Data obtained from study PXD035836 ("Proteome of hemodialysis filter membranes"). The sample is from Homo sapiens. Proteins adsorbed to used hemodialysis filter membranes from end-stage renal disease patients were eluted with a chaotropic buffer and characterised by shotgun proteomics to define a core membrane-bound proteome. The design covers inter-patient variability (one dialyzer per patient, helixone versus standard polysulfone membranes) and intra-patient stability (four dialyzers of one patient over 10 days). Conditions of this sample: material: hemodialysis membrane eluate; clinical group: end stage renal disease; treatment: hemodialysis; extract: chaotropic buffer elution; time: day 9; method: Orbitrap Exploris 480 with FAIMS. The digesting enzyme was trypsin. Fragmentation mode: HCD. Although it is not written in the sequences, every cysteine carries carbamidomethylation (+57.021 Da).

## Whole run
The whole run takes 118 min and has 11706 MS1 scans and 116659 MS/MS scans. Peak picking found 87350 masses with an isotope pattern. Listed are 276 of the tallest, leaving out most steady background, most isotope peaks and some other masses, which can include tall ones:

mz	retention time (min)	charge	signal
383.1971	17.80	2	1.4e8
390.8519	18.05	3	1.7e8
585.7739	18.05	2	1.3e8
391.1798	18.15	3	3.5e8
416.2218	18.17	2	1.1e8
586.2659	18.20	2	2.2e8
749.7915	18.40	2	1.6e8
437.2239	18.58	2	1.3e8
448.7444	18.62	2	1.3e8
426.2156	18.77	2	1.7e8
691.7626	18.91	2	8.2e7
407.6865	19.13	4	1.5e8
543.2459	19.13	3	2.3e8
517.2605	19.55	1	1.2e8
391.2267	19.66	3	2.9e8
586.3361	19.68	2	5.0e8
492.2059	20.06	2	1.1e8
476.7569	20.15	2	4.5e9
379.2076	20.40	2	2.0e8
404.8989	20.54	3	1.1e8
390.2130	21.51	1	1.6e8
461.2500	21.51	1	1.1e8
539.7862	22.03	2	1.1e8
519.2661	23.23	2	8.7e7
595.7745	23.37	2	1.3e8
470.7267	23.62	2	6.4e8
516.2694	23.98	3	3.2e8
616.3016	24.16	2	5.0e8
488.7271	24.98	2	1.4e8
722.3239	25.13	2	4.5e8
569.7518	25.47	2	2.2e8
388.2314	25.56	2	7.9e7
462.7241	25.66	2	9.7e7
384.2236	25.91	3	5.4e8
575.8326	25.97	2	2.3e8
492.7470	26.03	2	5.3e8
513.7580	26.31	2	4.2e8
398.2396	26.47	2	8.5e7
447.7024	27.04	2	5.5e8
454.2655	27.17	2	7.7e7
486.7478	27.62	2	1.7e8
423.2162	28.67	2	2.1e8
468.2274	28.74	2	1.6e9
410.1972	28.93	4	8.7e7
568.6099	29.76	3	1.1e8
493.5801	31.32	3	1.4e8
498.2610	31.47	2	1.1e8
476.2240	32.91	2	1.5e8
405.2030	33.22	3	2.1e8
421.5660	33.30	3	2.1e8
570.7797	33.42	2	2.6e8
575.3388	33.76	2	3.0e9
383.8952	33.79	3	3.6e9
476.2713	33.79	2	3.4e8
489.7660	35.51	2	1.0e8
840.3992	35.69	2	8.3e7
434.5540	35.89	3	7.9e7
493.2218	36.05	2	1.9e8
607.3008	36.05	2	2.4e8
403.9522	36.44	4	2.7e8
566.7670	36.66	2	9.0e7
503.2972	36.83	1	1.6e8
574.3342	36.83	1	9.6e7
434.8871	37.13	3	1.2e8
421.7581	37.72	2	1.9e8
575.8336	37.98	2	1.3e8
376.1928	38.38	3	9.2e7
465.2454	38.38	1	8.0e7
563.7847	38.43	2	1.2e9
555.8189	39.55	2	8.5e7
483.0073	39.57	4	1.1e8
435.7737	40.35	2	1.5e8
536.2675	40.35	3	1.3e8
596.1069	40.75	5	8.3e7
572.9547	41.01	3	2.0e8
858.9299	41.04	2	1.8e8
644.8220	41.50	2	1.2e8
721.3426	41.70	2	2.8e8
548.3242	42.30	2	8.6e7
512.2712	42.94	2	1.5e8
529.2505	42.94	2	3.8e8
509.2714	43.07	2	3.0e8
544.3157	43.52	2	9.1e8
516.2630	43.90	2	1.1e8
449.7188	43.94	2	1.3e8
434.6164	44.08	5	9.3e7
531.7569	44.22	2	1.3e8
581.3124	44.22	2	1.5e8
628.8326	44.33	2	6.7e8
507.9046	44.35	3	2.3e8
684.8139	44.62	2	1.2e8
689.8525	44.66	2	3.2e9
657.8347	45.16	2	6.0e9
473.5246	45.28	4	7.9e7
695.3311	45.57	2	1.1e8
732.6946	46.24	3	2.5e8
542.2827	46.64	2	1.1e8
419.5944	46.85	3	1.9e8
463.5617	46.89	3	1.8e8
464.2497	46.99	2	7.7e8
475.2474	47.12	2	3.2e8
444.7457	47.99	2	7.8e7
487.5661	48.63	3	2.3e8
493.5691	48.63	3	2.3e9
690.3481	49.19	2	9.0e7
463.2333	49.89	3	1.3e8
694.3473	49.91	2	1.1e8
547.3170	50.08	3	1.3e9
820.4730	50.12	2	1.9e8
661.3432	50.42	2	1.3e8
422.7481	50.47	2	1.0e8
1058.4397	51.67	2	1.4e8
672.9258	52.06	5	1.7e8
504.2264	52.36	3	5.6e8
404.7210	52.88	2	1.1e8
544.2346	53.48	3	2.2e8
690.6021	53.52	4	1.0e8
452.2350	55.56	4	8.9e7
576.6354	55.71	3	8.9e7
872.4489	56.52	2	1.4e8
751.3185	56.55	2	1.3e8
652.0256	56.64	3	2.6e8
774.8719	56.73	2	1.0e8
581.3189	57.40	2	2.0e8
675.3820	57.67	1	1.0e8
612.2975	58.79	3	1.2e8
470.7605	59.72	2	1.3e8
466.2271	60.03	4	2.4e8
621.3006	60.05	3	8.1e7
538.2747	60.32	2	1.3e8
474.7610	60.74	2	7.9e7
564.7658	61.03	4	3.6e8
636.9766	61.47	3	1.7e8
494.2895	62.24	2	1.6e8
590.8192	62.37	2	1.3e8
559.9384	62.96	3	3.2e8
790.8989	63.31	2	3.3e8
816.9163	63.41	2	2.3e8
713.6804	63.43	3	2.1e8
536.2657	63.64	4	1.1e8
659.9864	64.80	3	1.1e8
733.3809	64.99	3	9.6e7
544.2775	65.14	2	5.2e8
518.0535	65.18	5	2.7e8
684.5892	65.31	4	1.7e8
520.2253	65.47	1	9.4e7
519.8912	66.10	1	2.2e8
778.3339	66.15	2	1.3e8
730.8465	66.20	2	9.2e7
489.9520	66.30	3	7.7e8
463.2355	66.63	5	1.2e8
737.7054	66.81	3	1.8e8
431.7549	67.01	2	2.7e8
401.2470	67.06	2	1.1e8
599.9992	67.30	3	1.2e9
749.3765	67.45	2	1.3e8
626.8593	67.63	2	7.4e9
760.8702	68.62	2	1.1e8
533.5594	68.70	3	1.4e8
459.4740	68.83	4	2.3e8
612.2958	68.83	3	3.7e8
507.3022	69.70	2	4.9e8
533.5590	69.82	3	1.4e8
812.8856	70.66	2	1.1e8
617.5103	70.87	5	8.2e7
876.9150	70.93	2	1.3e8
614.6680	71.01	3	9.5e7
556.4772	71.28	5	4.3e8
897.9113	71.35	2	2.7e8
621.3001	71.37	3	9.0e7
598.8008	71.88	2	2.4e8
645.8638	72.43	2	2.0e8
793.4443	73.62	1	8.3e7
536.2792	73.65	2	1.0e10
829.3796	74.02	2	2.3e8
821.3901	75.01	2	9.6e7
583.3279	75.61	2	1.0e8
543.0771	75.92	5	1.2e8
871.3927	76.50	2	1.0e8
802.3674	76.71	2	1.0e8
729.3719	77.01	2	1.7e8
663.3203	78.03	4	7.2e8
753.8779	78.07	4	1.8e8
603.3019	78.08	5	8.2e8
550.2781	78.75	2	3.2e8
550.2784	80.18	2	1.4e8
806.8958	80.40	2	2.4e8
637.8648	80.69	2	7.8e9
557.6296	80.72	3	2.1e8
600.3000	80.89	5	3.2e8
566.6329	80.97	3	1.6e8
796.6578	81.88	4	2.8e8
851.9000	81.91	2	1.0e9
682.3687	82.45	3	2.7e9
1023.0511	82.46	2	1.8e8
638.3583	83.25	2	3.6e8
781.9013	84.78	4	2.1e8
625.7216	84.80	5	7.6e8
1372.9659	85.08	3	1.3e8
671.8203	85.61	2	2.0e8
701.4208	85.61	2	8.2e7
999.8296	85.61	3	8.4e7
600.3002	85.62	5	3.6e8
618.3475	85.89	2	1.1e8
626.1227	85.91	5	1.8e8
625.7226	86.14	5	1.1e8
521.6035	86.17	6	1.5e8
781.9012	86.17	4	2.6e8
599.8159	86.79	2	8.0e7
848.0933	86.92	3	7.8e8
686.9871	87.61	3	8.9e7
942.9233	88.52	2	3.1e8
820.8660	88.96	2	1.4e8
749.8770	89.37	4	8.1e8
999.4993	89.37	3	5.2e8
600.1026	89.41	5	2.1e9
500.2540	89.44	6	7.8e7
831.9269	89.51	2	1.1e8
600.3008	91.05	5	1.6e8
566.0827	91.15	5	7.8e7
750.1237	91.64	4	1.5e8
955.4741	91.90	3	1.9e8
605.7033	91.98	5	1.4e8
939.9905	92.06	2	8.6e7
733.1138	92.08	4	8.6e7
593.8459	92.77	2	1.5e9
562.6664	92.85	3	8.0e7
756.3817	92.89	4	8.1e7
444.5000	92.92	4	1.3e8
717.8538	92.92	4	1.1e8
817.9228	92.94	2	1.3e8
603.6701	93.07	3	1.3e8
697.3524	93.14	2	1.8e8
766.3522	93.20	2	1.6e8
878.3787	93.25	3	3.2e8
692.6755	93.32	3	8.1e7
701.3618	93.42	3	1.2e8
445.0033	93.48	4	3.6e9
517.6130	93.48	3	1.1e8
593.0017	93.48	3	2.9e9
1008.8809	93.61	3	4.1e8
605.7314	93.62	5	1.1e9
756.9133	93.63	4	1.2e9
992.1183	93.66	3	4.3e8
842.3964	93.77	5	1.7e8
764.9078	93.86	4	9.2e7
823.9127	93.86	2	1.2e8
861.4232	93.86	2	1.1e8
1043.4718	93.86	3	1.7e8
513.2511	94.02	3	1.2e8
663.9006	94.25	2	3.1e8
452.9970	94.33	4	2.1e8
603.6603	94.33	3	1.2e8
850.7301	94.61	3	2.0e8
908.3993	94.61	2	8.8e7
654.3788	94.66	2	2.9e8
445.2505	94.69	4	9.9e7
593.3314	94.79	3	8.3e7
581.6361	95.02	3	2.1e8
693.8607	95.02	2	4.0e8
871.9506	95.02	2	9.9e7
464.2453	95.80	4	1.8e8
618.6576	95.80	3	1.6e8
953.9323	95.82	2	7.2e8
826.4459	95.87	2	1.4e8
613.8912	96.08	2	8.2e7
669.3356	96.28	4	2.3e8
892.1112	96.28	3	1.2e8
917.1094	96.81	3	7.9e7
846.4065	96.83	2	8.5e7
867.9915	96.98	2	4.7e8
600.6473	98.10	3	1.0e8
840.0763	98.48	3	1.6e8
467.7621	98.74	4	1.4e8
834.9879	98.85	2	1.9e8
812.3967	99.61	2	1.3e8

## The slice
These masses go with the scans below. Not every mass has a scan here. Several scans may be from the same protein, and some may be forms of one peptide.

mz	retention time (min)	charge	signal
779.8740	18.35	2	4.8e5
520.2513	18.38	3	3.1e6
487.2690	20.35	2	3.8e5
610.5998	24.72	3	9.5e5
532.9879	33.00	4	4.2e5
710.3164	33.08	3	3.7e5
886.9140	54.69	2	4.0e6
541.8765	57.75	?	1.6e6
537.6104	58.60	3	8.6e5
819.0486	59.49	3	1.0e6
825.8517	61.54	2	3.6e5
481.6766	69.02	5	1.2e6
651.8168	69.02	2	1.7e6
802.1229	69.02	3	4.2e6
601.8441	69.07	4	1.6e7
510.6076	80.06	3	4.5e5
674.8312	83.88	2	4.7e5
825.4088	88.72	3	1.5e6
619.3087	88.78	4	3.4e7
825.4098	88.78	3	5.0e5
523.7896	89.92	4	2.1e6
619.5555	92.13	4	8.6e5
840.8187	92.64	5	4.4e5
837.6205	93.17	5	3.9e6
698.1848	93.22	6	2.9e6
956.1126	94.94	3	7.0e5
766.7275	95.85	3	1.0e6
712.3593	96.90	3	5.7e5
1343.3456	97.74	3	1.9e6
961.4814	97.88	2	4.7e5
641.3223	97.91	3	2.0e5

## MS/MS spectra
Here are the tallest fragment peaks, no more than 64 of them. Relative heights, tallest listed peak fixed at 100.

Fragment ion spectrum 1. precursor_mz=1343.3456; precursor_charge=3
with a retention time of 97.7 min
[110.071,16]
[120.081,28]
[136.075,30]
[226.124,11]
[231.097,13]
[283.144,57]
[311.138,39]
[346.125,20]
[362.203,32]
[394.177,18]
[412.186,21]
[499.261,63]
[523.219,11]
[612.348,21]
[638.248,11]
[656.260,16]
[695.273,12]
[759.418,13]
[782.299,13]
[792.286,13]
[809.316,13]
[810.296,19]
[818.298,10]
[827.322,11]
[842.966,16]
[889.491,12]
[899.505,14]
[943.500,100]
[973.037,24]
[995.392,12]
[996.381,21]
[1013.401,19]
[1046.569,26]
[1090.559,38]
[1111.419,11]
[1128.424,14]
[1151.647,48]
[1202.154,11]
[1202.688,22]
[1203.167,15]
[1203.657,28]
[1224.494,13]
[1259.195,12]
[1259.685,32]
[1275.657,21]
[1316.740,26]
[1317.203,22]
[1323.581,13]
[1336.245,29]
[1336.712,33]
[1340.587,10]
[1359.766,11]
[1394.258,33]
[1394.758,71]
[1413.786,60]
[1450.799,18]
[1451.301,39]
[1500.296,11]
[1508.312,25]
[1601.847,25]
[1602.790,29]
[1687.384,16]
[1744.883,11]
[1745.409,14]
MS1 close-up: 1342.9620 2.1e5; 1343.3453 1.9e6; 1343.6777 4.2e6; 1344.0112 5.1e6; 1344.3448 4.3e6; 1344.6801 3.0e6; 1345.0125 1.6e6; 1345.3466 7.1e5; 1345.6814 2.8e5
Fragment ions: 943.500 is y8; 1394.758 is y24²⁺+i; 499.261 is y4; 1413.786 is y12; 283.144 is a2; 1151.647 is y19²⁺; 311.138 is b2; 1451.301 is y25²⁺+i; 1090.559 is y9; 1394.258 is y24²⁺; 362.203 is y3; 136.075 is immonium Y; 1203.657 is y10; 120.081 is immonium F; 1046.569 is y17²⁺; 1316.740 is y11; 1508.312 is y26²⁺; 973.037 is y16²⁺; 412.186 is b3; 612.348 is y5; 996.381 is b8-NH3; 346.125 is int(TED); 810.296 is b7-NH3; 1013.401 is b8; 394.177 is b3-H2O; 1450.799 is y25²⁺; 110.071 is immonium H; 842.966 is y14²⁺; 656.260 is b5; 1128.424 is b9; 899.505 is y15²⁺; 231.097 is int(TE); 1224.494 is b10-NH3; 759.418 is y6; 809.316 is b7-H2O; 695.273 is b6-H2O; 1259.195 is y21²⁺; 995.392 is b8-H2O; 1202.154 is y20²⁺; 827.322 is b7; 523.219 is b4-H2O; 638.248 is b5-H2O; 1111.419 is b9-NH3; 1340.587 is b11
What it could be:
  FYTEDGNWDLVGNNTPIFFIRDPILFPSFIHSQK: near certain
From: Catalase (CAT, P04040)

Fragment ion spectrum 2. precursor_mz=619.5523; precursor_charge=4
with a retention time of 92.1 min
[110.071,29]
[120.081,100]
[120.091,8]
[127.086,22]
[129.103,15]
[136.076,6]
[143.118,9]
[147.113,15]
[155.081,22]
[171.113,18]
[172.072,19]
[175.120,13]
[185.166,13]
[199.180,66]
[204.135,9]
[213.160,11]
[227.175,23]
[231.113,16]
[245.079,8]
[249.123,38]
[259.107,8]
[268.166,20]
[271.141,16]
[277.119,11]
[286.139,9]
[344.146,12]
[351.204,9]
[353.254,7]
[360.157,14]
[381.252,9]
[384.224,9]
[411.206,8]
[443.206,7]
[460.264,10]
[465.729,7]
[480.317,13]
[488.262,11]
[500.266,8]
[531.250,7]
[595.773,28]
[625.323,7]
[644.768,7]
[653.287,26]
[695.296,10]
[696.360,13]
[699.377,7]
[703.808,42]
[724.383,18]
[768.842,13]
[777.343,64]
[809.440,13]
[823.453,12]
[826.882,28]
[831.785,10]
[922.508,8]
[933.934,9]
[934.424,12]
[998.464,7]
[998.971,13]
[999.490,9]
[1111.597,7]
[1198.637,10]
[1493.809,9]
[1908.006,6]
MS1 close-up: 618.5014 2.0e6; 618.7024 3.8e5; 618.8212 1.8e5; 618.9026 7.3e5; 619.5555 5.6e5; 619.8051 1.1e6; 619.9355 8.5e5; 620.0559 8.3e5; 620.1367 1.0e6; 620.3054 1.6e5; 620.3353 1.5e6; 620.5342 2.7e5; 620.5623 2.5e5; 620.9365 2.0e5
Fragment ions: 120.081 is immonium F; 199.180 is int(LL-CO); 777.343 is y12²⁺; 703.808 is y11²⁺; 249.123 is int(FT); 110.071 is immonium H; 595.773 is y9²⁺; 826.882 is y13²⁺; 653.287 is y10²⁺; 227.175 is int(LL); 155.081 is b2; 127.086 is a2; 268.166 is b3; 724.383 is b7; 231.113 is int(FT-H2O); 480.317 is b5; 185.166 is int(LV-CO); 998.971 is y16²⁺+i; 175.120 is y1; 768.842 is y12-NH3²⁺; 823.453 is b8; 344.146 is int(VQ(deam)D); 213.160 is int(LV); 460.264 is y3; 695.296 is y11-NH3²⁺; 933.934 is y15²⁺; 381.252 is b4; 922.508 is b9; 245.079 is int(Q(deam)D); 998.464 is y16²⁺; 465.729 is y7²⁺; 644.768 is y10-NH3²⁺; 353.254 is a4; 531.250 is y8²⁺
What it could be:
  GPLLVQ(deam)DVVFTDEMAHFDRER: very likely
From: Catalase (CAT, P04040)

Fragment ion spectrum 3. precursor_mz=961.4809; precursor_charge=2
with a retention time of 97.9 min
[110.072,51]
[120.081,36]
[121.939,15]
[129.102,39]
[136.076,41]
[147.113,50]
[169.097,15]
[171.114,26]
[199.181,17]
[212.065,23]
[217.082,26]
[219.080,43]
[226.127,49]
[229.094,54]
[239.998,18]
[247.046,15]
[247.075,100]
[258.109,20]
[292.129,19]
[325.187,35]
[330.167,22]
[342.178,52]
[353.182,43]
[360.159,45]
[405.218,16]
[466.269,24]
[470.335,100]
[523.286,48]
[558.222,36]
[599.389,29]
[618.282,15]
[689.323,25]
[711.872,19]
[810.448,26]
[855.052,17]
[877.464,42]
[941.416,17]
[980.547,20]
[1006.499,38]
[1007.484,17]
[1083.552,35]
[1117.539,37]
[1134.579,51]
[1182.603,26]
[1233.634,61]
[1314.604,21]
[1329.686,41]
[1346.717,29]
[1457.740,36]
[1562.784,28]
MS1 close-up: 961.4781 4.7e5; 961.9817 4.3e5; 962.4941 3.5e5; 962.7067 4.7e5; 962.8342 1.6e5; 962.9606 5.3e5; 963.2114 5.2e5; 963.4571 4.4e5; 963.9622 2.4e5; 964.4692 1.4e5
Fragment ions: 247.075 is b2; 470.335 is y4; 1233.634 is y10; 1134.579 is y9; 147.113 is y1; 360.159 is b3; 219.080 is a2; 877.464 is y7; 136.076 is immonium Y; 1329.686 is y11-NH3; 129.102 is y1-H2O; 1006.499 is y8; 1117.539 is y9-NH3; 558.222 is b5-H2O; 1457.740 is y12-H2O; 1346.717 is y11; 1562.784 is y13; 217.082 is int(SE); 689.323 is b6; 330.167 is int(LSE); 258.109 is int(QE)
What it could be:
  DMLSELVQEYDEPILK: near certain
From: Nucleosome assembly protein 1-like 4 (NAP1L4, Q99733)

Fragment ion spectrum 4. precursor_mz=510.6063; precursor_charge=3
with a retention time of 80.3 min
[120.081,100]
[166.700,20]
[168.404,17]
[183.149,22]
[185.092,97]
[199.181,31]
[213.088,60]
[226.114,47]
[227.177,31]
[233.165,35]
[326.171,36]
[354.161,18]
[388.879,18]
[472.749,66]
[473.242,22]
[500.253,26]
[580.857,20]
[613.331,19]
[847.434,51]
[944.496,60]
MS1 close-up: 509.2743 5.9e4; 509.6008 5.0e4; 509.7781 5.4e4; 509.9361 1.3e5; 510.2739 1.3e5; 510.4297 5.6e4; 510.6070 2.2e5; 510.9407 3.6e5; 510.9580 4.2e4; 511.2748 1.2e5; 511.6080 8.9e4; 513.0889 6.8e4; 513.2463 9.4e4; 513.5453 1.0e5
Fragment ions: 120.081 is immonium F; 185.092 is a2; 472.749 is y8²⁺; 944.496 is y8; 213.088 is b2; 847.434 is y7; 326.171 is b3; 227.177 is int(IL); 199.181 is int(IL-CO); 500.253 is y4; 613.331 is y5
What it could be:
  DPILFPSFIHSQ(deam)K: very likely
From: Catalase (CAT, P04040)

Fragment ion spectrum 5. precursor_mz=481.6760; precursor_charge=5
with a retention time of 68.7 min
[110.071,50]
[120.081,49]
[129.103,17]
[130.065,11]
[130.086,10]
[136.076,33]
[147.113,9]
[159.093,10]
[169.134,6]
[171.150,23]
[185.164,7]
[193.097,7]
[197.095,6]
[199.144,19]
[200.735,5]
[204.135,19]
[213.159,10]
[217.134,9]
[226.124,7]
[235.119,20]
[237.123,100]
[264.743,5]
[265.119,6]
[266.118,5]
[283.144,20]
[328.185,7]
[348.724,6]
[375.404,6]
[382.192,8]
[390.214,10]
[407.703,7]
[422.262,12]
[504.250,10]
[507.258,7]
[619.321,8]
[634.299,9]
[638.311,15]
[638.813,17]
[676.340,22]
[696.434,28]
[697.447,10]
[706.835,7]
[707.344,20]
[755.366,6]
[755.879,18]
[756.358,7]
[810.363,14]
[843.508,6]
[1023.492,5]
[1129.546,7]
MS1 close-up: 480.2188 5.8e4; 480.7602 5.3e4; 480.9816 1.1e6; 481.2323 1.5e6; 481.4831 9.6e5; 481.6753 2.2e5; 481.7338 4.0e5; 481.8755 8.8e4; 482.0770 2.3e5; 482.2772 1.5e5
Fragment ions: 120.081 is immonium F; 696.434 is y6; 171.150 is a2; 199.144 is b2; 129.103 is y1-H2O; 422.262 is y7²⁺; 390.214 is b7²⁺; 130.086 is y1-NH3; 147.113 is y1; 328.185 is b3; 348.724 is y6²⁺; 843.508 is y7
What it could be:
  VVEPPEKDDQLVVLFPVQKPK: very likely
From: Proline-rich acidic protein 1 (PRAP1, Q96NZ9)

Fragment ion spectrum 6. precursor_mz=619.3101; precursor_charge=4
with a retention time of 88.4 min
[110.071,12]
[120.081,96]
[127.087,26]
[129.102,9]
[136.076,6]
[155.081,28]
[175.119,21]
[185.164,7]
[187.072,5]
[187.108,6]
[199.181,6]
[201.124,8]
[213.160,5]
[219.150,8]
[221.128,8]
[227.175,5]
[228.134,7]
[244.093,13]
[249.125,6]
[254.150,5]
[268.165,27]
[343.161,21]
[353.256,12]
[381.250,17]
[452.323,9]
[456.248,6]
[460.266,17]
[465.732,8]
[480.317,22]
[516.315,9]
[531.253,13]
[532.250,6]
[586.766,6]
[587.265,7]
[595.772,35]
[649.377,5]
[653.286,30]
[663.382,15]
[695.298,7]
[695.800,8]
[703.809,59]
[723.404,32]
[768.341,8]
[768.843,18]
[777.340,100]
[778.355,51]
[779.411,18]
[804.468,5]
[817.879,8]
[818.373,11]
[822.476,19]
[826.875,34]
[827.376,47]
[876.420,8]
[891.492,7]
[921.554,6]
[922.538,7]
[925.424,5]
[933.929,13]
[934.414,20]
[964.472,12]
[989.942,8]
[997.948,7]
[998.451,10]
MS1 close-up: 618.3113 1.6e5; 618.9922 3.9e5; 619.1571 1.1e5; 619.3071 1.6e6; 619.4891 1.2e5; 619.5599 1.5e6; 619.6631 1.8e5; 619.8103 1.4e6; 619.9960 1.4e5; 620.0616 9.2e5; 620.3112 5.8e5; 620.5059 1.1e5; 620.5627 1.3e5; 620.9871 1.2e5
Compared with scan 2, this peptide measures about 0.97 Da lighter. Recurring here: scan 2's y7²⁺, y8²⁺, y9²⁺, y10²⁺, y11²⁺, y12²⁺, y13²⁺ and y15²⁺. Moved by the same mass: scan 2's b7 to 723.404, b8 to 822.476, b9 to 921.554.
Fragment ions: 777.340 is y12²⁺; 120.081 is immonium F; 703.809 is y11²⁺; 827.376 is y13²⁺+i; 595.772 is y9²⁺; 826.875 is y13²⁺; 723.404 is b7; 653.286 is y10²⁺; 155.081 is b2; 268.165 is b3; 127.087 is a2; 480.317 is b5; 343.161 is int(VQD); 175.119 is y1; 822.476 is b8; 768.843 is y12-NH3²⁺; 460.266 is y3; 381.250 is b4; 531.253 is y8²⁺; 244.093 is int(QD); 933.929 is y15²⁺; 353.256 is a4; 110.071 is immonium H; 818.373 is y13-NH3²⁺; 998.451 is y16²⁺+i; 452.323 is a5; 876.420 is y14²⁺; 465.732 is y7²⁺; 768.341 is y12-H2O²⁺; 221.128 is int(FT-CO); 695.800 is y11-NH3²⁺+i; 817.879 is y13-H2O²⁺; 228.134 is int(VQ); 587.265 is y9-NH3²⁺; 185.164 is int(LV-CO); 997.948 is y16²⁺; 695.298 is y11-NH3²⁺; 249.125 is int(FT); 456.248 is int(LVQD); 921.554 is b9; 586.766 is y9-H2O²⁺; 199.181 is int(LL-CO); 213.160 is int(LV); 804.468 is b8-H2O; 227.175 is int(LL); 925.424 is y15-NH3²⁺
What it could be:
  GPLLVQDVVFTDEMAHFDRER: near certain
From: Catalase (CAT, P04040)

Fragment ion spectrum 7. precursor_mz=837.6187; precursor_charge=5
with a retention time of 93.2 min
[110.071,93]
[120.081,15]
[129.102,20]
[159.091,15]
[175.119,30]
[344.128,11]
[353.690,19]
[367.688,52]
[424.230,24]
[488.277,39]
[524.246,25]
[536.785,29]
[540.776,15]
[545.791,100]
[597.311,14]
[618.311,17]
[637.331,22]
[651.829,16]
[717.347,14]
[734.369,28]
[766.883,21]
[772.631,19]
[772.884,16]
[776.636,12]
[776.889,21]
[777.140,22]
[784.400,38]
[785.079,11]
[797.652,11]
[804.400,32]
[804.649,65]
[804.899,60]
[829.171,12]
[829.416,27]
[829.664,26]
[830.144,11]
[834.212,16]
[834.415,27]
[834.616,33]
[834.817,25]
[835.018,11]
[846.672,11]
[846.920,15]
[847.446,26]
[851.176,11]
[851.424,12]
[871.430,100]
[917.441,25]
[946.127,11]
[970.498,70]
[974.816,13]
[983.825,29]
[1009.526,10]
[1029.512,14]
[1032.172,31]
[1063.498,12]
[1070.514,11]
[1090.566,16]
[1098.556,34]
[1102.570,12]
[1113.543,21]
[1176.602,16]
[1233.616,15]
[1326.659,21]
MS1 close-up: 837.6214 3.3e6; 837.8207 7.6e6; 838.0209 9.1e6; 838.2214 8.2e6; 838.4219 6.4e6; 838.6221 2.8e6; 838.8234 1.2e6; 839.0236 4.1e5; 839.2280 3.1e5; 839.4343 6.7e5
Fragment ions: 545.791 is b9²⁺; 871.430 is y7; 110.071 is immonium H; 970.498 is y8; 367.688 is b6²⁺; 488.277 is b8²⁺; 784.400 is y6; 1098.556 is y9; 834.616 is precursor-NH3⁵⁺+2i; 1032.172 is y25³⁺; 175.119 is y1; 536.785 is b9-H2O²⁺; 983.825 is b24³⁺; 734.369 is b6; 834.415 is precursor-NH3⁵⁺+i; 847.446 is b7; 917.441 is b15²⁺; 834.817 is precursor-NH3⁵⁺+3i; 524.246 is y4; 424.230 is b7²⁺; 637.331 is y5; 1326.659 is y21²⁺; 766.883 is b13²⁺; 618.311 is y10²⁺; 1090.566 is b9; 651.829 is b11²⁺; 834.212 is precursor-NH3⁵⁺; 540.776 is y9-H2O²⁺; 159.091 is immonium W; 1233.616 is y20²⁺; 120.081 is immonium F; 597.311 is b5; 717.347 is b12²⁺; 1029.512 is b25³⁺; 1102.570 is y18²⁺; 344.128 is int(PDM); 1070.514 is y26³⁺; 946.127 is b23³⁺; 1009.526 is y17²⁺
What it could be:
  RNPQTHLKDPDMVWDFWSLRPESLHQVSFLFSDR: near certain
From: Catalase (CAT, P04040)

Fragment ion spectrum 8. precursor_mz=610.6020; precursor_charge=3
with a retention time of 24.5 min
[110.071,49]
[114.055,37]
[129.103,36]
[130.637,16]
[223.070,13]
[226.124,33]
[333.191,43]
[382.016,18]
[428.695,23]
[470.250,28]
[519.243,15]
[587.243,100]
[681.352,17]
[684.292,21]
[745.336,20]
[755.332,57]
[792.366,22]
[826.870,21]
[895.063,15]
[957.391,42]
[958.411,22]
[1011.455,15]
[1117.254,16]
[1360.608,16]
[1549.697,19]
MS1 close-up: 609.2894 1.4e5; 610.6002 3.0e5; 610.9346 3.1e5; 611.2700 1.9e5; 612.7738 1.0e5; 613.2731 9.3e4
Fragment ions: 587.243 is b5; 755.332 is b7; 110.071 is immonium H; 333.191 is y2; 957.391 is b9; 114.055 is b1; 129.103 is y1-H2O; 470.250 is y3; 428.695 is y6-NH3²⁺; 684.292 is b6; 745.336 is y5
What it could be:
  (ac)-ADSRDPASDQM(ox)QHWK: near certain
From: Catalase (CAT, P04040)

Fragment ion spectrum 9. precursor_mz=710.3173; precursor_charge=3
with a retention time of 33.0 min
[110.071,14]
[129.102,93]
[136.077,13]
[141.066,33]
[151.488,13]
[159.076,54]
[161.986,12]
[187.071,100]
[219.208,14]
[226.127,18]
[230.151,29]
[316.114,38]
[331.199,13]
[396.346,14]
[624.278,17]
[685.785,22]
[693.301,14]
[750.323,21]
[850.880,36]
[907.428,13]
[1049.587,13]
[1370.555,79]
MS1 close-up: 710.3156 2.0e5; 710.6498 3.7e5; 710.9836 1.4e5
Fragment ions: 187.071 is b2; 129.102 is y1-H2O; 1370.555 is y10; 159.076 is a2; 316.114 is b3; 850.880 is y13²⁺; 230.151 is int(TK); 685.785 is y10²⁺; 110.071 is immonium H; 136.077 is immonium Y; 907.428 is y14²⁺; 331.199 is int(TTK)
What it could be:
  GEEITTKPENMEHCYYK: very likely
From: ADAM DEC1 (ADAMDEC1, O15204)

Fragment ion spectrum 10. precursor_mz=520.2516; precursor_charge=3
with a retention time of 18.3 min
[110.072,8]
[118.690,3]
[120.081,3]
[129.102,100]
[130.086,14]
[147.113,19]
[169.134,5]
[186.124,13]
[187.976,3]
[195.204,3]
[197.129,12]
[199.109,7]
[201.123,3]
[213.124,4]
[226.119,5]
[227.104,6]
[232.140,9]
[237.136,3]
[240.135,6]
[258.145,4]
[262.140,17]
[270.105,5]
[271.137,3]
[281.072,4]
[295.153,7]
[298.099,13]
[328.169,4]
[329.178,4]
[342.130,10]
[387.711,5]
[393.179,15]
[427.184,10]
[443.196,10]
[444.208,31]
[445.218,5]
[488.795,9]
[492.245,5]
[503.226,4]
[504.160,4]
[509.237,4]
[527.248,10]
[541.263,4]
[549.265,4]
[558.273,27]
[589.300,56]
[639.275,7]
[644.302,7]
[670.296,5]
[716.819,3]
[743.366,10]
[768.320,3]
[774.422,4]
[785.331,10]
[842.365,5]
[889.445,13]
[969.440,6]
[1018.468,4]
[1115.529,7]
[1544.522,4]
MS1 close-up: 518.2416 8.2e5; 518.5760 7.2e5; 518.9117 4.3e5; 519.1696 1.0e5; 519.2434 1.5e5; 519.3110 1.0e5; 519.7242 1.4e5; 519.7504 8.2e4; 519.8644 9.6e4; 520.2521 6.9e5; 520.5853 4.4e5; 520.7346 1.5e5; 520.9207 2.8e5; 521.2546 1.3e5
Fragment ions: 129.102 is y1-H2O; 589.300 is y5; 444.208 is b4; 558.273 is y10²⁺; 147.113 is y1; 262.140 is y2; 393.179 is y3; 130.086 is y1-NH3; 186.124 is int(GK); 889.445 is y8; 197.129 is int(PV); 427.184 is b4-NH3; 785.331 is b7; 443.196 is int(PVMD); 342.130 is int(DPE); 527.248 is int(PEDGK); 1115.529 is y10; 199.109 is int(PE-CO); 295.153 is y5²⁺; 227.104 is int(PE); 240.135 is b2-H2O; 445.218 is y8²⁺; 842.365 is b8; 169.134 is int(PV-CO); 387.711 is y7²⁺; 492.245 is y4; 670.296 is b6; 329.178 is b3; 774.422 is y7; 328.169 is int(PVM); 549.265 is y10-H2O²⁺; 1018.468 is y9; 541.263 is b5; 258.145 is b2; 768.320 is b7-NH3; 271.137 is b5²⁺
What it could be:
  KEADPEDGKPVMDK: near certain
From: Calpastatin (CAST, P20810)

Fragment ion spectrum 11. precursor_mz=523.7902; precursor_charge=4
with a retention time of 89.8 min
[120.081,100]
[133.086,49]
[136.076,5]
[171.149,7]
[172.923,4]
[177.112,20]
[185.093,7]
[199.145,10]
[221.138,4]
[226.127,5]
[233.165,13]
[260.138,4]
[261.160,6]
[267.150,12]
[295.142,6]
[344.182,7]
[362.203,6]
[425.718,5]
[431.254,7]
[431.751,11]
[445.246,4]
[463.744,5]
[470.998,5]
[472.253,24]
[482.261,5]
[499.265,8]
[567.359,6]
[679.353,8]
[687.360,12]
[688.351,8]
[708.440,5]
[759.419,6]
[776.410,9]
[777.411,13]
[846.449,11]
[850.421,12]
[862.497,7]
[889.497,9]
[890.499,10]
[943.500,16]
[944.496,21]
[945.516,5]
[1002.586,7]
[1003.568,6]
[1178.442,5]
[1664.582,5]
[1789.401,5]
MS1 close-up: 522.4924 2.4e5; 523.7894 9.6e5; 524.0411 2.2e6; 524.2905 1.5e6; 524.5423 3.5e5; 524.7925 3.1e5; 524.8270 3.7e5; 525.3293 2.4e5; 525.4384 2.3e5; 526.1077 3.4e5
Against scan 1, this peptide measures about 1935.88 Da lighter. The peaks in common include that scan's y3, y4, y6 and y8.
Fragment ions: 120.081 is immonium F; 472.253 is y8²⁺; 943.500 is y8; 233.165 is int(FI-CO); 267.150 is a2; 846.449 is y7; 890.499 is y15-H2O²⁺; 776.410 is b6; 889.497 is b7; 679.353 is b5; 499.265 is y4; 185.093 is int(PS); 1002.586 is b8; 261.160 is int(FI); 759.419 is y6; 362.203 is y3; 295.142 is b2; 463.744 is y8-NH3²⁺; 445.246 is b7²⁺
What it could be:
  FFIRDPILFPSFIHSQK: near certain
From: Catalase (CAT, P04040)

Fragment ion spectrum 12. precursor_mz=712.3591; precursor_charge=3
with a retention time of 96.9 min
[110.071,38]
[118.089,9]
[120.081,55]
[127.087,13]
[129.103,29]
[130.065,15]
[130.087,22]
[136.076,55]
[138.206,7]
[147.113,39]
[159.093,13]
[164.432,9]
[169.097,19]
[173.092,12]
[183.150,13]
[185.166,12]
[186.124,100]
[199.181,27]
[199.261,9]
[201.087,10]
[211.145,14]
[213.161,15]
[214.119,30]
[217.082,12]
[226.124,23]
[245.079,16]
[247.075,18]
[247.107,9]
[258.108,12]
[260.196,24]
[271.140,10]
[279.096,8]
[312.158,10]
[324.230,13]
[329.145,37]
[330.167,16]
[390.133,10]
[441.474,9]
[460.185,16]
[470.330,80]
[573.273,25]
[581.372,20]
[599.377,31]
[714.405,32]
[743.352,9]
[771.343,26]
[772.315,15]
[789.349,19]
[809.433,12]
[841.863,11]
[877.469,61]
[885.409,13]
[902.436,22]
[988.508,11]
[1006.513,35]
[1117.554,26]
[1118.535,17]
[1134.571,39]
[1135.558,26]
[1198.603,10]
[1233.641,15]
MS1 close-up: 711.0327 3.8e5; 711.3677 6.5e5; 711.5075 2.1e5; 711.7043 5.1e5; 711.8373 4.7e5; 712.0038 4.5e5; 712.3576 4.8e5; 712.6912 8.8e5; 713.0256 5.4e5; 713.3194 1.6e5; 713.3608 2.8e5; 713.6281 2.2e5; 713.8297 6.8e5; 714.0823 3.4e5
Relative to scan 3, the neutral mass is about 213.11 Da heavier. Recurring here: that scan's y1, y4, y7, y8, y9 and y10. Moved by the same mass: that scan's b2 to 460.185 (b4 here), b3 to 573.273 (b5 here), b6 to 902.436 (b8 here).
Fragment ions: 186.124 is a2; 470.330 is y4; 877.469 is y7; 136.076 is immonium Y; 147.113 is y1; 1134.571 is y9; 329.145 is b3; 1006.513 is y8; 714.405 is y6; 599.377 is y5; 214.119 is b2; 129.103 is y1-H2O; 771.343 is b7-H2O; 1117.554 is y9-NH3; 573.273 is b5; 260.196 is y2; 902.436 is b8; 130.087 is y1-NH3; 581.372 is y5-H2O; 789.349 is b7; 247.075 is int(DM); 460.185 is b4; 330.167 is int(LSE); 245.079 is int(DE); 1233.641 is y10; 772.315 is b7-NH3; 213.161 is int(LV); 211.145 is int(PI); 324.230 is int(PIL); 183.150 is int(PI-CO); 885.409 is b8-NH3; 258.108 is int(QE); 185.166 is int(LV-CO); 217.082 is int(SE); 988.508 is y8-H2O; 312.158 is int(LSE-H2O); 279.096 is int(YD)
What it could be:
  NVDMLSELVQEYDEPILK: near certain
From: Nucleosome assembly protein 1-like 4 (NAP1L4, Q99733)

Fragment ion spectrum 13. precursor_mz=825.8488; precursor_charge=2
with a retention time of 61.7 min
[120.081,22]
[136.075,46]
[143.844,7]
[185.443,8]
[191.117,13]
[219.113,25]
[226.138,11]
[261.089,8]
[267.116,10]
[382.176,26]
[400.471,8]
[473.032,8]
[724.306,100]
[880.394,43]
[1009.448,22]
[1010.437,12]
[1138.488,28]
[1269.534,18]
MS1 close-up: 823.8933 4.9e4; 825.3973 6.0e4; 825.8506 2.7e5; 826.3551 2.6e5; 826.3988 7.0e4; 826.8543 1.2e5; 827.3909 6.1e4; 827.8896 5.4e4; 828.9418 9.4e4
Fragment ions: 724.306 is y5; 136.075 is immonium Y; 880.394 is y7; 1138.488 is y9; 382.176 is b3; 219.113 is b2; 1009.448 is y8; 120.081 is immonium F; 1269.534 is y10; 191.117 is a2; 261.089 is int(ME)
What it could be:
  AFYMEEGVPYCER: near certain
From: PDZ and LIM domain protein 7 (PDLIM7, Q9NR12)

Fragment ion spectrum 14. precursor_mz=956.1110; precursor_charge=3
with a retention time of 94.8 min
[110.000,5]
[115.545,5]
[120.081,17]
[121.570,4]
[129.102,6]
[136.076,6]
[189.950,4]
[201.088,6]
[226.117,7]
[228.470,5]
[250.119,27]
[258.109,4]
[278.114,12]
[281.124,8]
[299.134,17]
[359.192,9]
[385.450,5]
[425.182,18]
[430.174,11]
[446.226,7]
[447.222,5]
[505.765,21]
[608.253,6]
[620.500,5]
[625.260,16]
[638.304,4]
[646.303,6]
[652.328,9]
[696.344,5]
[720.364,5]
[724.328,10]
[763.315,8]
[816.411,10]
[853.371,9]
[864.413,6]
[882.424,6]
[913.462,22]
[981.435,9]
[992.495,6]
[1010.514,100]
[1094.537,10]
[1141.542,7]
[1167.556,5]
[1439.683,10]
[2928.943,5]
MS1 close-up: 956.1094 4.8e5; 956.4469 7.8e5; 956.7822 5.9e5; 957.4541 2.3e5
Fragment ions: 1010.514 is y10; 250.119 is a2; 913.462 is y9; 505.765 is y10²⁺; 425.182 is b3; 120.081 is immonium F; 299.134 is int(PSN); 625.260 is b5; 278.114 is b2; 430.174 is int(PSNM); 1439.683 is y14; 724.328 is b6; 816.411 is y8; 981.435 is b8; 359.192 is y3; 853.371 is b7; 281.124 is int(PSN-H2O); 1141.542 is y11; 446.226 is y4; 136.076 is immonium Y; 201.088 is int(AE); 646.303 is y6; 992.495 is y10-H2O; 129.102 is y1-H2O; 447.222 is int(FAEV); 258.109 is int(EQ)
What it could be:
  NYFAEVEQIAFDPSNMPPGIEASPDK: near certain
From: Catalase (CAT, P04040)

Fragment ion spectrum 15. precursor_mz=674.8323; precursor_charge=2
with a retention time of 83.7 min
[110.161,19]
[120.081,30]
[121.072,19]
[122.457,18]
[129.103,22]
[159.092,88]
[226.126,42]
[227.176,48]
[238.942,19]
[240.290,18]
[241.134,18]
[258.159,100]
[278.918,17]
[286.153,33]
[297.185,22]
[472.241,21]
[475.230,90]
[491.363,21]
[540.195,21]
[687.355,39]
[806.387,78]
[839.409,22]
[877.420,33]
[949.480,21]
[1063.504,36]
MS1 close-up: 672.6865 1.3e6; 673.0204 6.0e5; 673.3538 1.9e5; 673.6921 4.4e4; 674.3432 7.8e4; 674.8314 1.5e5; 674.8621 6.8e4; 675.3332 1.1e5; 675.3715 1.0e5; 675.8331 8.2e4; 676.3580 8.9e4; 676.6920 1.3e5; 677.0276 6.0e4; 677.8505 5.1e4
Fragment ions: 258.159 is a2; 475.230 is y4; 159.092 is immonium W; 806.387 is y7; 1063.504 is y9; 286.153 is b2; 877.420 is y8; 120.081 is immonium F; 129.103 is y1-H2O; 472.241 is b3
What it could be:
  WVWAPSFPACK: very likely
From: Megakaryocyte and platelet inhibitory receptor G6b (MPIG6B, O95866)

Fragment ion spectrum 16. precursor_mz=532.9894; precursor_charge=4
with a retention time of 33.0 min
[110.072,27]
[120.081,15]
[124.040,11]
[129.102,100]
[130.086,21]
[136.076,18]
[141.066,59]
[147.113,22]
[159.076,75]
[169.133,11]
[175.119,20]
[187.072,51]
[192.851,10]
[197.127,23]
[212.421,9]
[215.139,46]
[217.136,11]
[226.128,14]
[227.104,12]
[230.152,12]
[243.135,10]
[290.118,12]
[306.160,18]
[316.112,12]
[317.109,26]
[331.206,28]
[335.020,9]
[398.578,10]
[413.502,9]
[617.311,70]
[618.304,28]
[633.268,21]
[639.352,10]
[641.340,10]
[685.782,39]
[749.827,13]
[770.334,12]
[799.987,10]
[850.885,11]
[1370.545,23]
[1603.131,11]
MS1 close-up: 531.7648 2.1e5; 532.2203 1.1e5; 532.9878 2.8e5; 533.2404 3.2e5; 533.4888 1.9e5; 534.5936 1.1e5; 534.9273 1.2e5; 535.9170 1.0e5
The same neutral mass as scan 9, at another charge and at about the same time. Recurring here: scan 9's b2, b3, y10, y10²⁺ and y13²⁺.
Fragment ions: 129.102 is y1-H2O; 159.076 is a2; 187.072 is b2; 685.782 is y10²⁺; 110.072 is immonium H; 1370.545 is y10; 147.113 is y1; 130.086 is y1-NH3; 633.268 is y4; 136.076 is immonium Y; 749.827 is y11²⁺; 770.334 is y5; 316.112 is b3; 850.885 is y13²⁺
What it could be:
  GEEITTKPENMEHCYYK: near certain
From: ADAM DEC1 (ADAMDEC1, O15204)

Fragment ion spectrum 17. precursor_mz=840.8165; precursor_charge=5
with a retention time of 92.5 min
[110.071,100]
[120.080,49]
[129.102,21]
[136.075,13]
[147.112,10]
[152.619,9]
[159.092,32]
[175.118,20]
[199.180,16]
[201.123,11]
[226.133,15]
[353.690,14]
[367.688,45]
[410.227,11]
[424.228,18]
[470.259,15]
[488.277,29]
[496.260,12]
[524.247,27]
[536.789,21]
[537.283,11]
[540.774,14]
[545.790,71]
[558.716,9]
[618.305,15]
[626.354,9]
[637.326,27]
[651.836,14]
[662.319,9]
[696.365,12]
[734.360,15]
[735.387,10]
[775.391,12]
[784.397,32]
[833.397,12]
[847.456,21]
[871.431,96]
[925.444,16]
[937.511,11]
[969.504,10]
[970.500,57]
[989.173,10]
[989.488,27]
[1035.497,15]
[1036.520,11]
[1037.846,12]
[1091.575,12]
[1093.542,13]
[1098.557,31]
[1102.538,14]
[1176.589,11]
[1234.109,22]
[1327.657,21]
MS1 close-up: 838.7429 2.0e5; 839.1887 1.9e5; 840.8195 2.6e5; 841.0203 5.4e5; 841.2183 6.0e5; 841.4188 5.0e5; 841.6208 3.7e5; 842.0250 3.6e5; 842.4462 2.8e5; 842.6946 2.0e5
Compared with scan 7, this peptide measures about 15.99 Da heavier. The peaks in common include scan 7's y1, y4, y5, y6, y7, y8, y9 and y10²⁺. Shifted by that mass, divided by the ion's charge: scan 7's b15²⁺ to 925.444.
Fragment ions: 110.071 is immonium H; 871.431 is y7; 545.790 is b9²⁺; 970.500 is y8; 120.080 is immonium F; 367.688 is b6²⁺; 159.092 is immonium W; 784.397 is y6; 1098.557 is y9; 488.277 is b8²⁺; 637.326 is y5; 524.247 is y4; 847.456 is b7; 536.789 is b9-H2O²⁺; 175.118 is y1; 424.228 is b7²⁺; 925.444 is b15²⁺; 618.305 is y10²⁺; 734.360 is b6; 540.774 is y9-H2O²⁺; 651.836 is b11²⁺; 1093.542 is y18-H2O²⁺; 496.260 is b4; 537.283 is b9-NH3²⁺; 201.123 is int(SL); 735.387 is y18³⁺
What it could be:
  RNPQTHLKDPDM(ox)VWDFWSLRPESLHQVSFLFSDR: very likely
From: Catalase (CAT, P04040)

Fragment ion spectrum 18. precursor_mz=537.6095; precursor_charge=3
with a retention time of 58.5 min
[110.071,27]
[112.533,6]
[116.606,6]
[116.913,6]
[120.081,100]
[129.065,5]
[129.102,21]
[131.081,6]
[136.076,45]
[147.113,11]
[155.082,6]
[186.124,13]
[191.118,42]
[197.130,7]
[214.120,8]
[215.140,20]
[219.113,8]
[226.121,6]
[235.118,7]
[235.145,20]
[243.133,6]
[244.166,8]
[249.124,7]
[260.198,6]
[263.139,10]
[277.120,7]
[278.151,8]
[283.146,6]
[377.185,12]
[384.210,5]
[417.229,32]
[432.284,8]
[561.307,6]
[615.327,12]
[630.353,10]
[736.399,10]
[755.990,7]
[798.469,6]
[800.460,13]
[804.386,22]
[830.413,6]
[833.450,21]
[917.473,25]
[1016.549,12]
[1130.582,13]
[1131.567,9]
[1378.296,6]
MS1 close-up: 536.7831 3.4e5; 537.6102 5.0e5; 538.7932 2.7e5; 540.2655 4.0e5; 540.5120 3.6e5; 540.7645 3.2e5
Fragment ions: 120.081 is immonium F; 136.076 is immonium Y; 191.118 is a2; 917.473 is y7; 804.386 is y6; 129.102 is y1-H2O; 235.145 is int(YV-CO); 186.124 is int(VN-CO); 1130.582 is y9; 377.185 is int(YVN); 615.327 is y10²⁺; 1016.549 is y8; 147.113 is y1; 263.139 is int(YV); 219.113 is b2; 214.120 is int(VN); 561.307 is y4
What it could be:
  AFYVNVLNEEQ(deam)RK: likely
  AFYVNVLN(deam)EEQRK: long shot
From: Catalase (CAT, P04040)

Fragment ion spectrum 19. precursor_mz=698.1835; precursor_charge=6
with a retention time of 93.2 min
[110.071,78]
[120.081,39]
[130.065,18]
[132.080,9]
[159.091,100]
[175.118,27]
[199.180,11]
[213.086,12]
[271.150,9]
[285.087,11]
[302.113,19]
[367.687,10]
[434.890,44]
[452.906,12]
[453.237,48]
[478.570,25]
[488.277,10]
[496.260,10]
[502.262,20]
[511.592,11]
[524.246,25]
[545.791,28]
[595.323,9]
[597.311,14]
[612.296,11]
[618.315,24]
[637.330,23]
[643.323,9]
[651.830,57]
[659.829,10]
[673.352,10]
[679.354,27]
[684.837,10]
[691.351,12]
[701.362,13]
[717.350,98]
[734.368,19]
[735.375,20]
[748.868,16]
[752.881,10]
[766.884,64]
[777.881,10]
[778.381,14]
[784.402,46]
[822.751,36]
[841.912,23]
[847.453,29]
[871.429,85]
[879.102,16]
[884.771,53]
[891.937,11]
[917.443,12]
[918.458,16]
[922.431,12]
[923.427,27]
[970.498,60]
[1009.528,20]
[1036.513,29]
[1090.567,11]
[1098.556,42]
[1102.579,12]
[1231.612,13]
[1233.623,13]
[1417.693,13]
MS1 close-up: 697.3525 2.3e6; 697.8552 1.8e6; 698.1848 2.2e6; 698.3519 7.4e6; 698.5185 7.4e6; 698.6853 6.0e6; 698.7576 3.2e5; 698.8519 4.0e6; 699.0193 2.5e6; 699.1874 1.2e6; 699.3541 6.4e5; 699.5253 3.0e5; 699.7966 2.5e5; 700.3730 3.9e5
Same neutral mass as scan 7, in a different charge state and at about the same time. The peaks in common include scan 7's y5, y6, y7, y8, y9, y10²⁺, y17²⁺ and y20²⁺.
Fragment ions: 159.091 is immonium W; 717.350 is b12²⁺; 871.429 is y7; 110.071 is immonium H; 766.884 is b13²⁺; 970.498 is y8; 651.830 is b11²⁺; 884.771 is y21³⁺; 784.402 is y6; 434.890 is b11³⁺; 1098.556 is y9; 120.081 is immonium F; 822.751 is y20³⁺; 847.453 is b7; 545.791 is b9²⁺; 175.118 is y1; 478.570 is b12³⁺; 524.246 is y4; 618.315 is y10²⁺; 637.330 is y5; 1009.528 is y17²⁺; 735.375 is y18³⁺; 734.368 is b6; 302.113 is int(WD); 597.311 is b5; 1233.623 is y20²⁺; 213.086 is int(DP); 917.443 is b15²⁺; 1090.567 is b9; 511.592 is b13³⁺; 673.352 is y17³⁺; 367.687 is b6²⁺; 496.260 is b4; 488.277 is b8²⁺; 271.150 is b2; 643.323 is b11-NH3²⁺
What it could be:
  RNPQTHLKDPDMVWDFWSLRPESLHQVSFLFSDR: near certain
From: Catalase (CAT, P04040)

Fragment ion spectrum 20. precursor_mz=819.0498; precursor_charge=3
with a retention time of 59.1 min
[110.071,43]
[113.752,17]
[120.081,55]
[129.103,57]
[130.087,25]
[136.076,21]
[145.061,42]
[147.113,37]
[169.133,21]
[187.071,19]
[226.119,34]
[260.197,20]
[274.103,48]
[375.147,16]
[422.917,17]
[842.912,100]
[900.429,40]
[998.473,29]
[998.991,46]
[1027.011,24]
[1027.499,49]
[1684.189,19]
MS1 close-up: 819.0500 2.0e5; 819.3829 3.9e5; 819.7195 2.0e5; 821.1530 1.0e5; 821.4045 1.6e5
Fragment ions: 842.912 is y14²⁺; 129.103 is y1-H2O; 274.103 is b3; 145.061 is b2; 900.429 is y15²⁺; 147.113 is y1; 130.087 is y1-NH3; 260.197 is y2; 187.071 is int(GE)
What it could be:
  SGEEGPVDPAEPIREEENEMIK: very likely
From: Promotilin (MLN, P12872)

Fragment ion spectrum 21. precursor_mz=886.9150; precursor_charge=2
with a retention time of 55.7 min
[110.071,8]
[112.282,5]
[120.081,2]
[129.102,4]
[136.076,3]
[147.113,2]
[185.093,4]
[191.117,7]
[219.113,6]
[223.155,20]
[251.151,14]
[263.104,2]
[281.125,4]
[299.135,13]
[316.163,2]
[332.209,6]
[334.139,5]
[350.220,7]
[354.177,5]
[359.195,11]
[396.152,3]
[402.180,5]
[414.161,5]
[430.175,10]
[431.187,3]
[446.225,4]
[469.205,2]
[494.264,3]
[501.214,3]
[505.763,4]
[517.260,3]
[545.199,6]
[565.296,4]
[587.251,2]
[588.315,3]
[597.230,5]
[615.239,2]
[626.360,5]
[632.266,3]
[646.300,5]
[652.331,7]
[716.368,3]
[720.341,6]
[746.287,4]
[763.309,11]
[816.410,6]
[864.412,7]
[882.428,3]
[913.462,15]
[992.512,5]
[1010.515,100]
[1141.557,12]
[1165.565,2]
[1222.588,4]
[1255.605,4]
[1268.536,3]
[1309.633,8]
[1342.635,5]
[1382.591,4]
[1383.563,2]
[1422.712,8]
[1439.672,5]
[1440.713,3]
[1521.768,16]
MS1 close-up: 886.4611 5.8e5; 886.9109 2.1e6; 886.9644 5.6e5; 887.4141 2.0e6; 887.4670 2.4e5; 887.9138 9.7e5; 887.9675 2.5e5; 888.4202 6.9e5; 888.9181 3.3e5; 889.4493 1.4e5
Against scan 14, the neutral mass is about 1093.50 Da lighter. Recurring here: scan 14's y4, y6, y8, y9, y10, y10²⁺, y11 and y14.
Fragment ions: 1010.515 is y10; 913.462 is y9; 299.135 is int(PSN); 1141.557 is y11; 763.309 is b7; 359.195 is y3; 430.175 is int(PSNM); 191.117 is a2; 720.341 is y14²⁺; 816.410 is y8; 219.113 is b2; 334.139 is b3; 1439.672 is y14; 992.512 is y10-H2O; 646.300 is y6; 1342.635 is y13; 414.161 is int(DPSN); 505.763 is y10²⁺; 446.225 is y4; 185.093 is int(PS); 1255.605 is y12; 281.125 is int(PSN-H2O); 746.287 is b7-NH3; 129.102 is y1-H2O; 565.296 is int(PPGIEA); 494.264 is int(PPGIE); 517.260 is y5; 431.187 is b4; 632.266 is b6; 120.081 is immonium F; 147.113 is y1; 263.104 is int(FD); 615.239 is b6-NH3
What it could be:
  AFDPSNMPPGIEASPDK: near certain
From: Catalase (CAT, P04040)

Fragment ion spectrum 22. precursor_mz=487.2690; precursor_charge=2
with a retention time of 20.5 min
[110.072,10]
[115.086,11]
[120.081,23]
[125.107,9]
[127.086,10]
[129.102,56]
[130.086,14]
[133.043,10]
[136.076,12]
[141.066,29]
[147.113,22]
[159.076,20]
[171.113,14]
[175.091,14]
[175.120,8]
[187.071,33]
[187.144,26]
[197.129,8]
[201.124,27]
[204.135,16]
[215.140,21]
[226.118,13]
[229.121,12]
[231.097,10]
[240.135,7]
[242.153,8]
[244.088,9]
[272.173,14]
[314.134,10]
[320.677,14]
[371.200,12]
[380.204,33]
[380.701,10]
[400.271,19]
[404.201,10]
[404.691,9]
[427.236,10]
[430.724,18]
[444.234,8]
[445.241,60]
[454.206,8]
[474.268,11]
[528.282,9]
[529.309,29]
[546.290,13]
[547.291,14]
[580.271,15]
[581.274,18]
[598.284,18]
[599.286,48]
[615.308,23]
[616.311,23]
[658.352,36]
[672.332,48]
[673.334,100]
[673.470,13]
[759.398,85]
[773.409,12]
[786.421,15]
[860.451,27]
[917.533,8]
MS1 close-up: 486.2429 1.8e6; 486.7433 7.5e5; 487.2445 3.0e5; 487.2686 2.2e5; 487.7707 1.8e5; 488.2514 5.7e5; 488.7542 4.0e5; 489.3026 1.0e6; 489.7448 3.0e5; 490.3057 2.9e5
Fragment ions: 759.398 is y6; 658.352 is y5; 380.204 is y6²⁺; 529.309 is y4; 860.451 is y7; 187.144 is a2; 215.140 is b2; 400.271 is y3; 430.724 is y7²⁺; 320.677 is y5-H2O²⁺; 272.173 is y2; 371.200 is y6-H2O²⁺; 197.129 is b2-H2O; 175.120 is y1
What it could be:
  LTTEEKPR: near certain
From: Proline-rich acidic protein 1 (PRAP1, Q96NZ9)

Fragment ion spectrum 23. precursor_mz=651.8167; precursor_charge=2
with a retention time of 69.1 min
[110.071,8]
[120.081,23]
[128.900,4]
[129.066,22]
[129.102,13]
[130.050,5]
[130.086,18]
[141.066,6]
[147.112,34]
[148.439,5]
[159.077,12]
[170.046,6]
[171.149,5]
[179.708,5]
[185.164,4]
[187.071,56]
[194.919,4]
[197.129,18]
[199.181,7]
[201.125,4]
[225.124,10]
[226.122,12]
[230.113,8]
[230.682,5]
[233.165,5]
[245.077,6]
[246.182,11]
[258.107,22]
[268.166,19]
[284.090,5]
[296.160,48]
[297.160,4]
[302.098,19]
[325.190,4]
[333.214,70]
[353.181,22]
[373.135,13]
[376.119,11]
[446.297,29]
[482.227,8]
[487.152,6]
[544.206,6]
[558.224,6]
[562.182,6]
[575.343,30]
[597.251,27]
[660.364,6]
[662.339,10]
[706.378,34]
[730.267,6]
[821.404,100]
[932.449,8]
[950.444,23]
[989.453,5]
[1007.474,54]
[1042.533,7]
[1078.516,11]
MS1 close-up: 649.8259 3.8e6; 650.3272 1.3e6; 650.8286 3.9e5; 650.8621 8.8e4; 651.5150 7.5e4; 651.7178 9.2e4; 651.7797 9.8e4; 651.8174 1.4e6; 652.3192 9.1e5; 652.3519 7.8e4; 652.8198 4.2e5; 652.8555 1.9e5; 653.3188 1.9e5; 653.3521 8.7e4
Fragment ions: 821.404 is y7; 333.214 is y3; 187.071 is int(GE); 1007.474 is y9; 296.160 is b3; 147.112 is y1; 706.378 is y6; 575.343 is y5; 446.297 is y4; 597.251 is b6; 950.444 is y8; 129.066 is int(AG); 258.107 is int(AGE); 353.181 is b4; 302.098 is int(GED); 268.166 is a3; 197.129 is a2; 130.086 is y1-NH3; 129.102 is y1-H2O; 373.135 is int(AGED); 159.077 is int(GE-CO); 1078.516 is y10; 376.119 is int(EDM); 246.182 is y2; 225.124 is b2; 482.227 is b5; 932.449 is y8-H2O; 245.077 is int(ED); 989.453 is y9-H2O; 201.125 is int(IS)
What it could be:
  (pyro)-QLAGEDMEISVK: near certain
From: Calpain-1 catalytic subunit (CAPN1, P07384)

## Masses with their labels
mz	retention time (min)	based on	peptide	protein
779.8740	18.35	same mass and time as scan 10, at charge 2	KEADPEDGKPVMDK	CAST
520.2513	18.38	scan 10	KEADPEDGKPVMDK	CAST
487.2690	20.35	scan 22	LTTEEKPR	PRAP1
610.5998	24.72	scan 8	(ac)-ADSRDPASDQM(ox)QHWK	CAT
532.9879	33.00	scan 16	GEEITTKPENMEHCYYK	ADAMDEC1
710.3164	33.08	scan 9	GEEITTKPENMEHCYYK	ADAMDEC1
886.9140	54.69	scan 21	AFDPSNMPPGIEASPDK	CAT
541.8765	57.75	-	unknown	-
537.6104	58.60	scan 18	AFYVNVLNEEQ(deam)RK (site uncertain)	CAT
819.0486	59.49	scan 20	SGEEGPVDPAEPIREEENEMIK	MLN
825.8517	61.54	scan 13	AFYMEEGVPYCER	PDLIM7
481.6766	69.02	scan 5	VVEPPEKDDQLVVLFPVQKPK	PRAP1
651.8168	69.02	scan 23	(pyro)-QLAGEDMEISVK	CAPN1
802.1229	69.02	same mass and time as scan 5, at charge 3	VVEPPEKDDQLVVLFPVQKPK	PRAP1
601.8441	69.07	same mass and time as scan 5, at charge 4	VVEPPEKDDQLVVLFPVQKPK	PRAP1
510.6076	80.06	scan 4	DPILFPSFIHSQ(deam)K	CAT
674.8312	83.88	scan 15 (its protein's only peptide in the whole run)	WVWAPSFPACK	MPIG6B (rests on one peptide)
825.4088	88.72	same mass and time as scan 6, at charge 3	GPLLVQDVVFTDEMAHFDRER	CAT
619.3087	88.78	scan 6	GPLLVQDVVFTDEMAHFDRER	CAT
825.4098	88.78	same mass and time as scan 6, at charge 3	GPLLVQDVVFTDEMAHFDRER	CAT
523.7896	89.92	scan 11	FFIRDPILFPSFIHSQK	CAT
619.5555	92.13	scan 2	GPLLVQ(deam)DVVFTDEMAHFDRER	CAT
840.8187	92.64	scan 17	RNPQTHLKDPDM(ox)VWDFWSLRPESLHQVSFLFSDR	CAT
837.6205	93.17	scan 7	RNPQTHLKDPDMVWDFWSLRPESLHQVSFLFSDR	CAT
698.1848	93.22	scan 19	RNPQTHLKDPDMVWDFWSLRPESLHQVSFLFSDR	CAT
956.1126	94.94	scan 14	NYFAEVEQIAFDPSNMPPGIEASPDK	CAT
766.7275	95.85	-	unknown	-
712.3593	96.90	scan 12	NVDMLSELVQEYDEPILK	NAP1L4
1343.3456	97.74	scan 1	FYTEDGNWDLVGNNTPIFFIRDPILFPSFIHSQK	CAT
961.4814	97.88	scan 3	DMLSELVQEYDEPILK	NAP1L4
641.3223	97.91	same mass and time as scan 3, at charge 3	DMLSELVQEYDEPILK	NAP1L4

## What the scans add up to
- Scans 1, 2, 4, 6, 7, 8, 11, 14, 17, 18, 19 and 21: 9 peptides of Catalase (CAT, P04040). These scans cover residues 2-16, 48-68, 136-203, 324-349 and 445-457 of its 527 residues.
- Scans 3 and 12: 2 peptides of Nucleosome assembly protein 1-like 4 (NAP1L4, Q99733). These scans cover residues 169-186 of its 375 residues.
- Scans 5 and 22: 2 peptides of Proline-rich acidic protein 1 (PRAP1, Q96NZ9). These scans cover residues 49-69 and 71-78 of its 151 residues.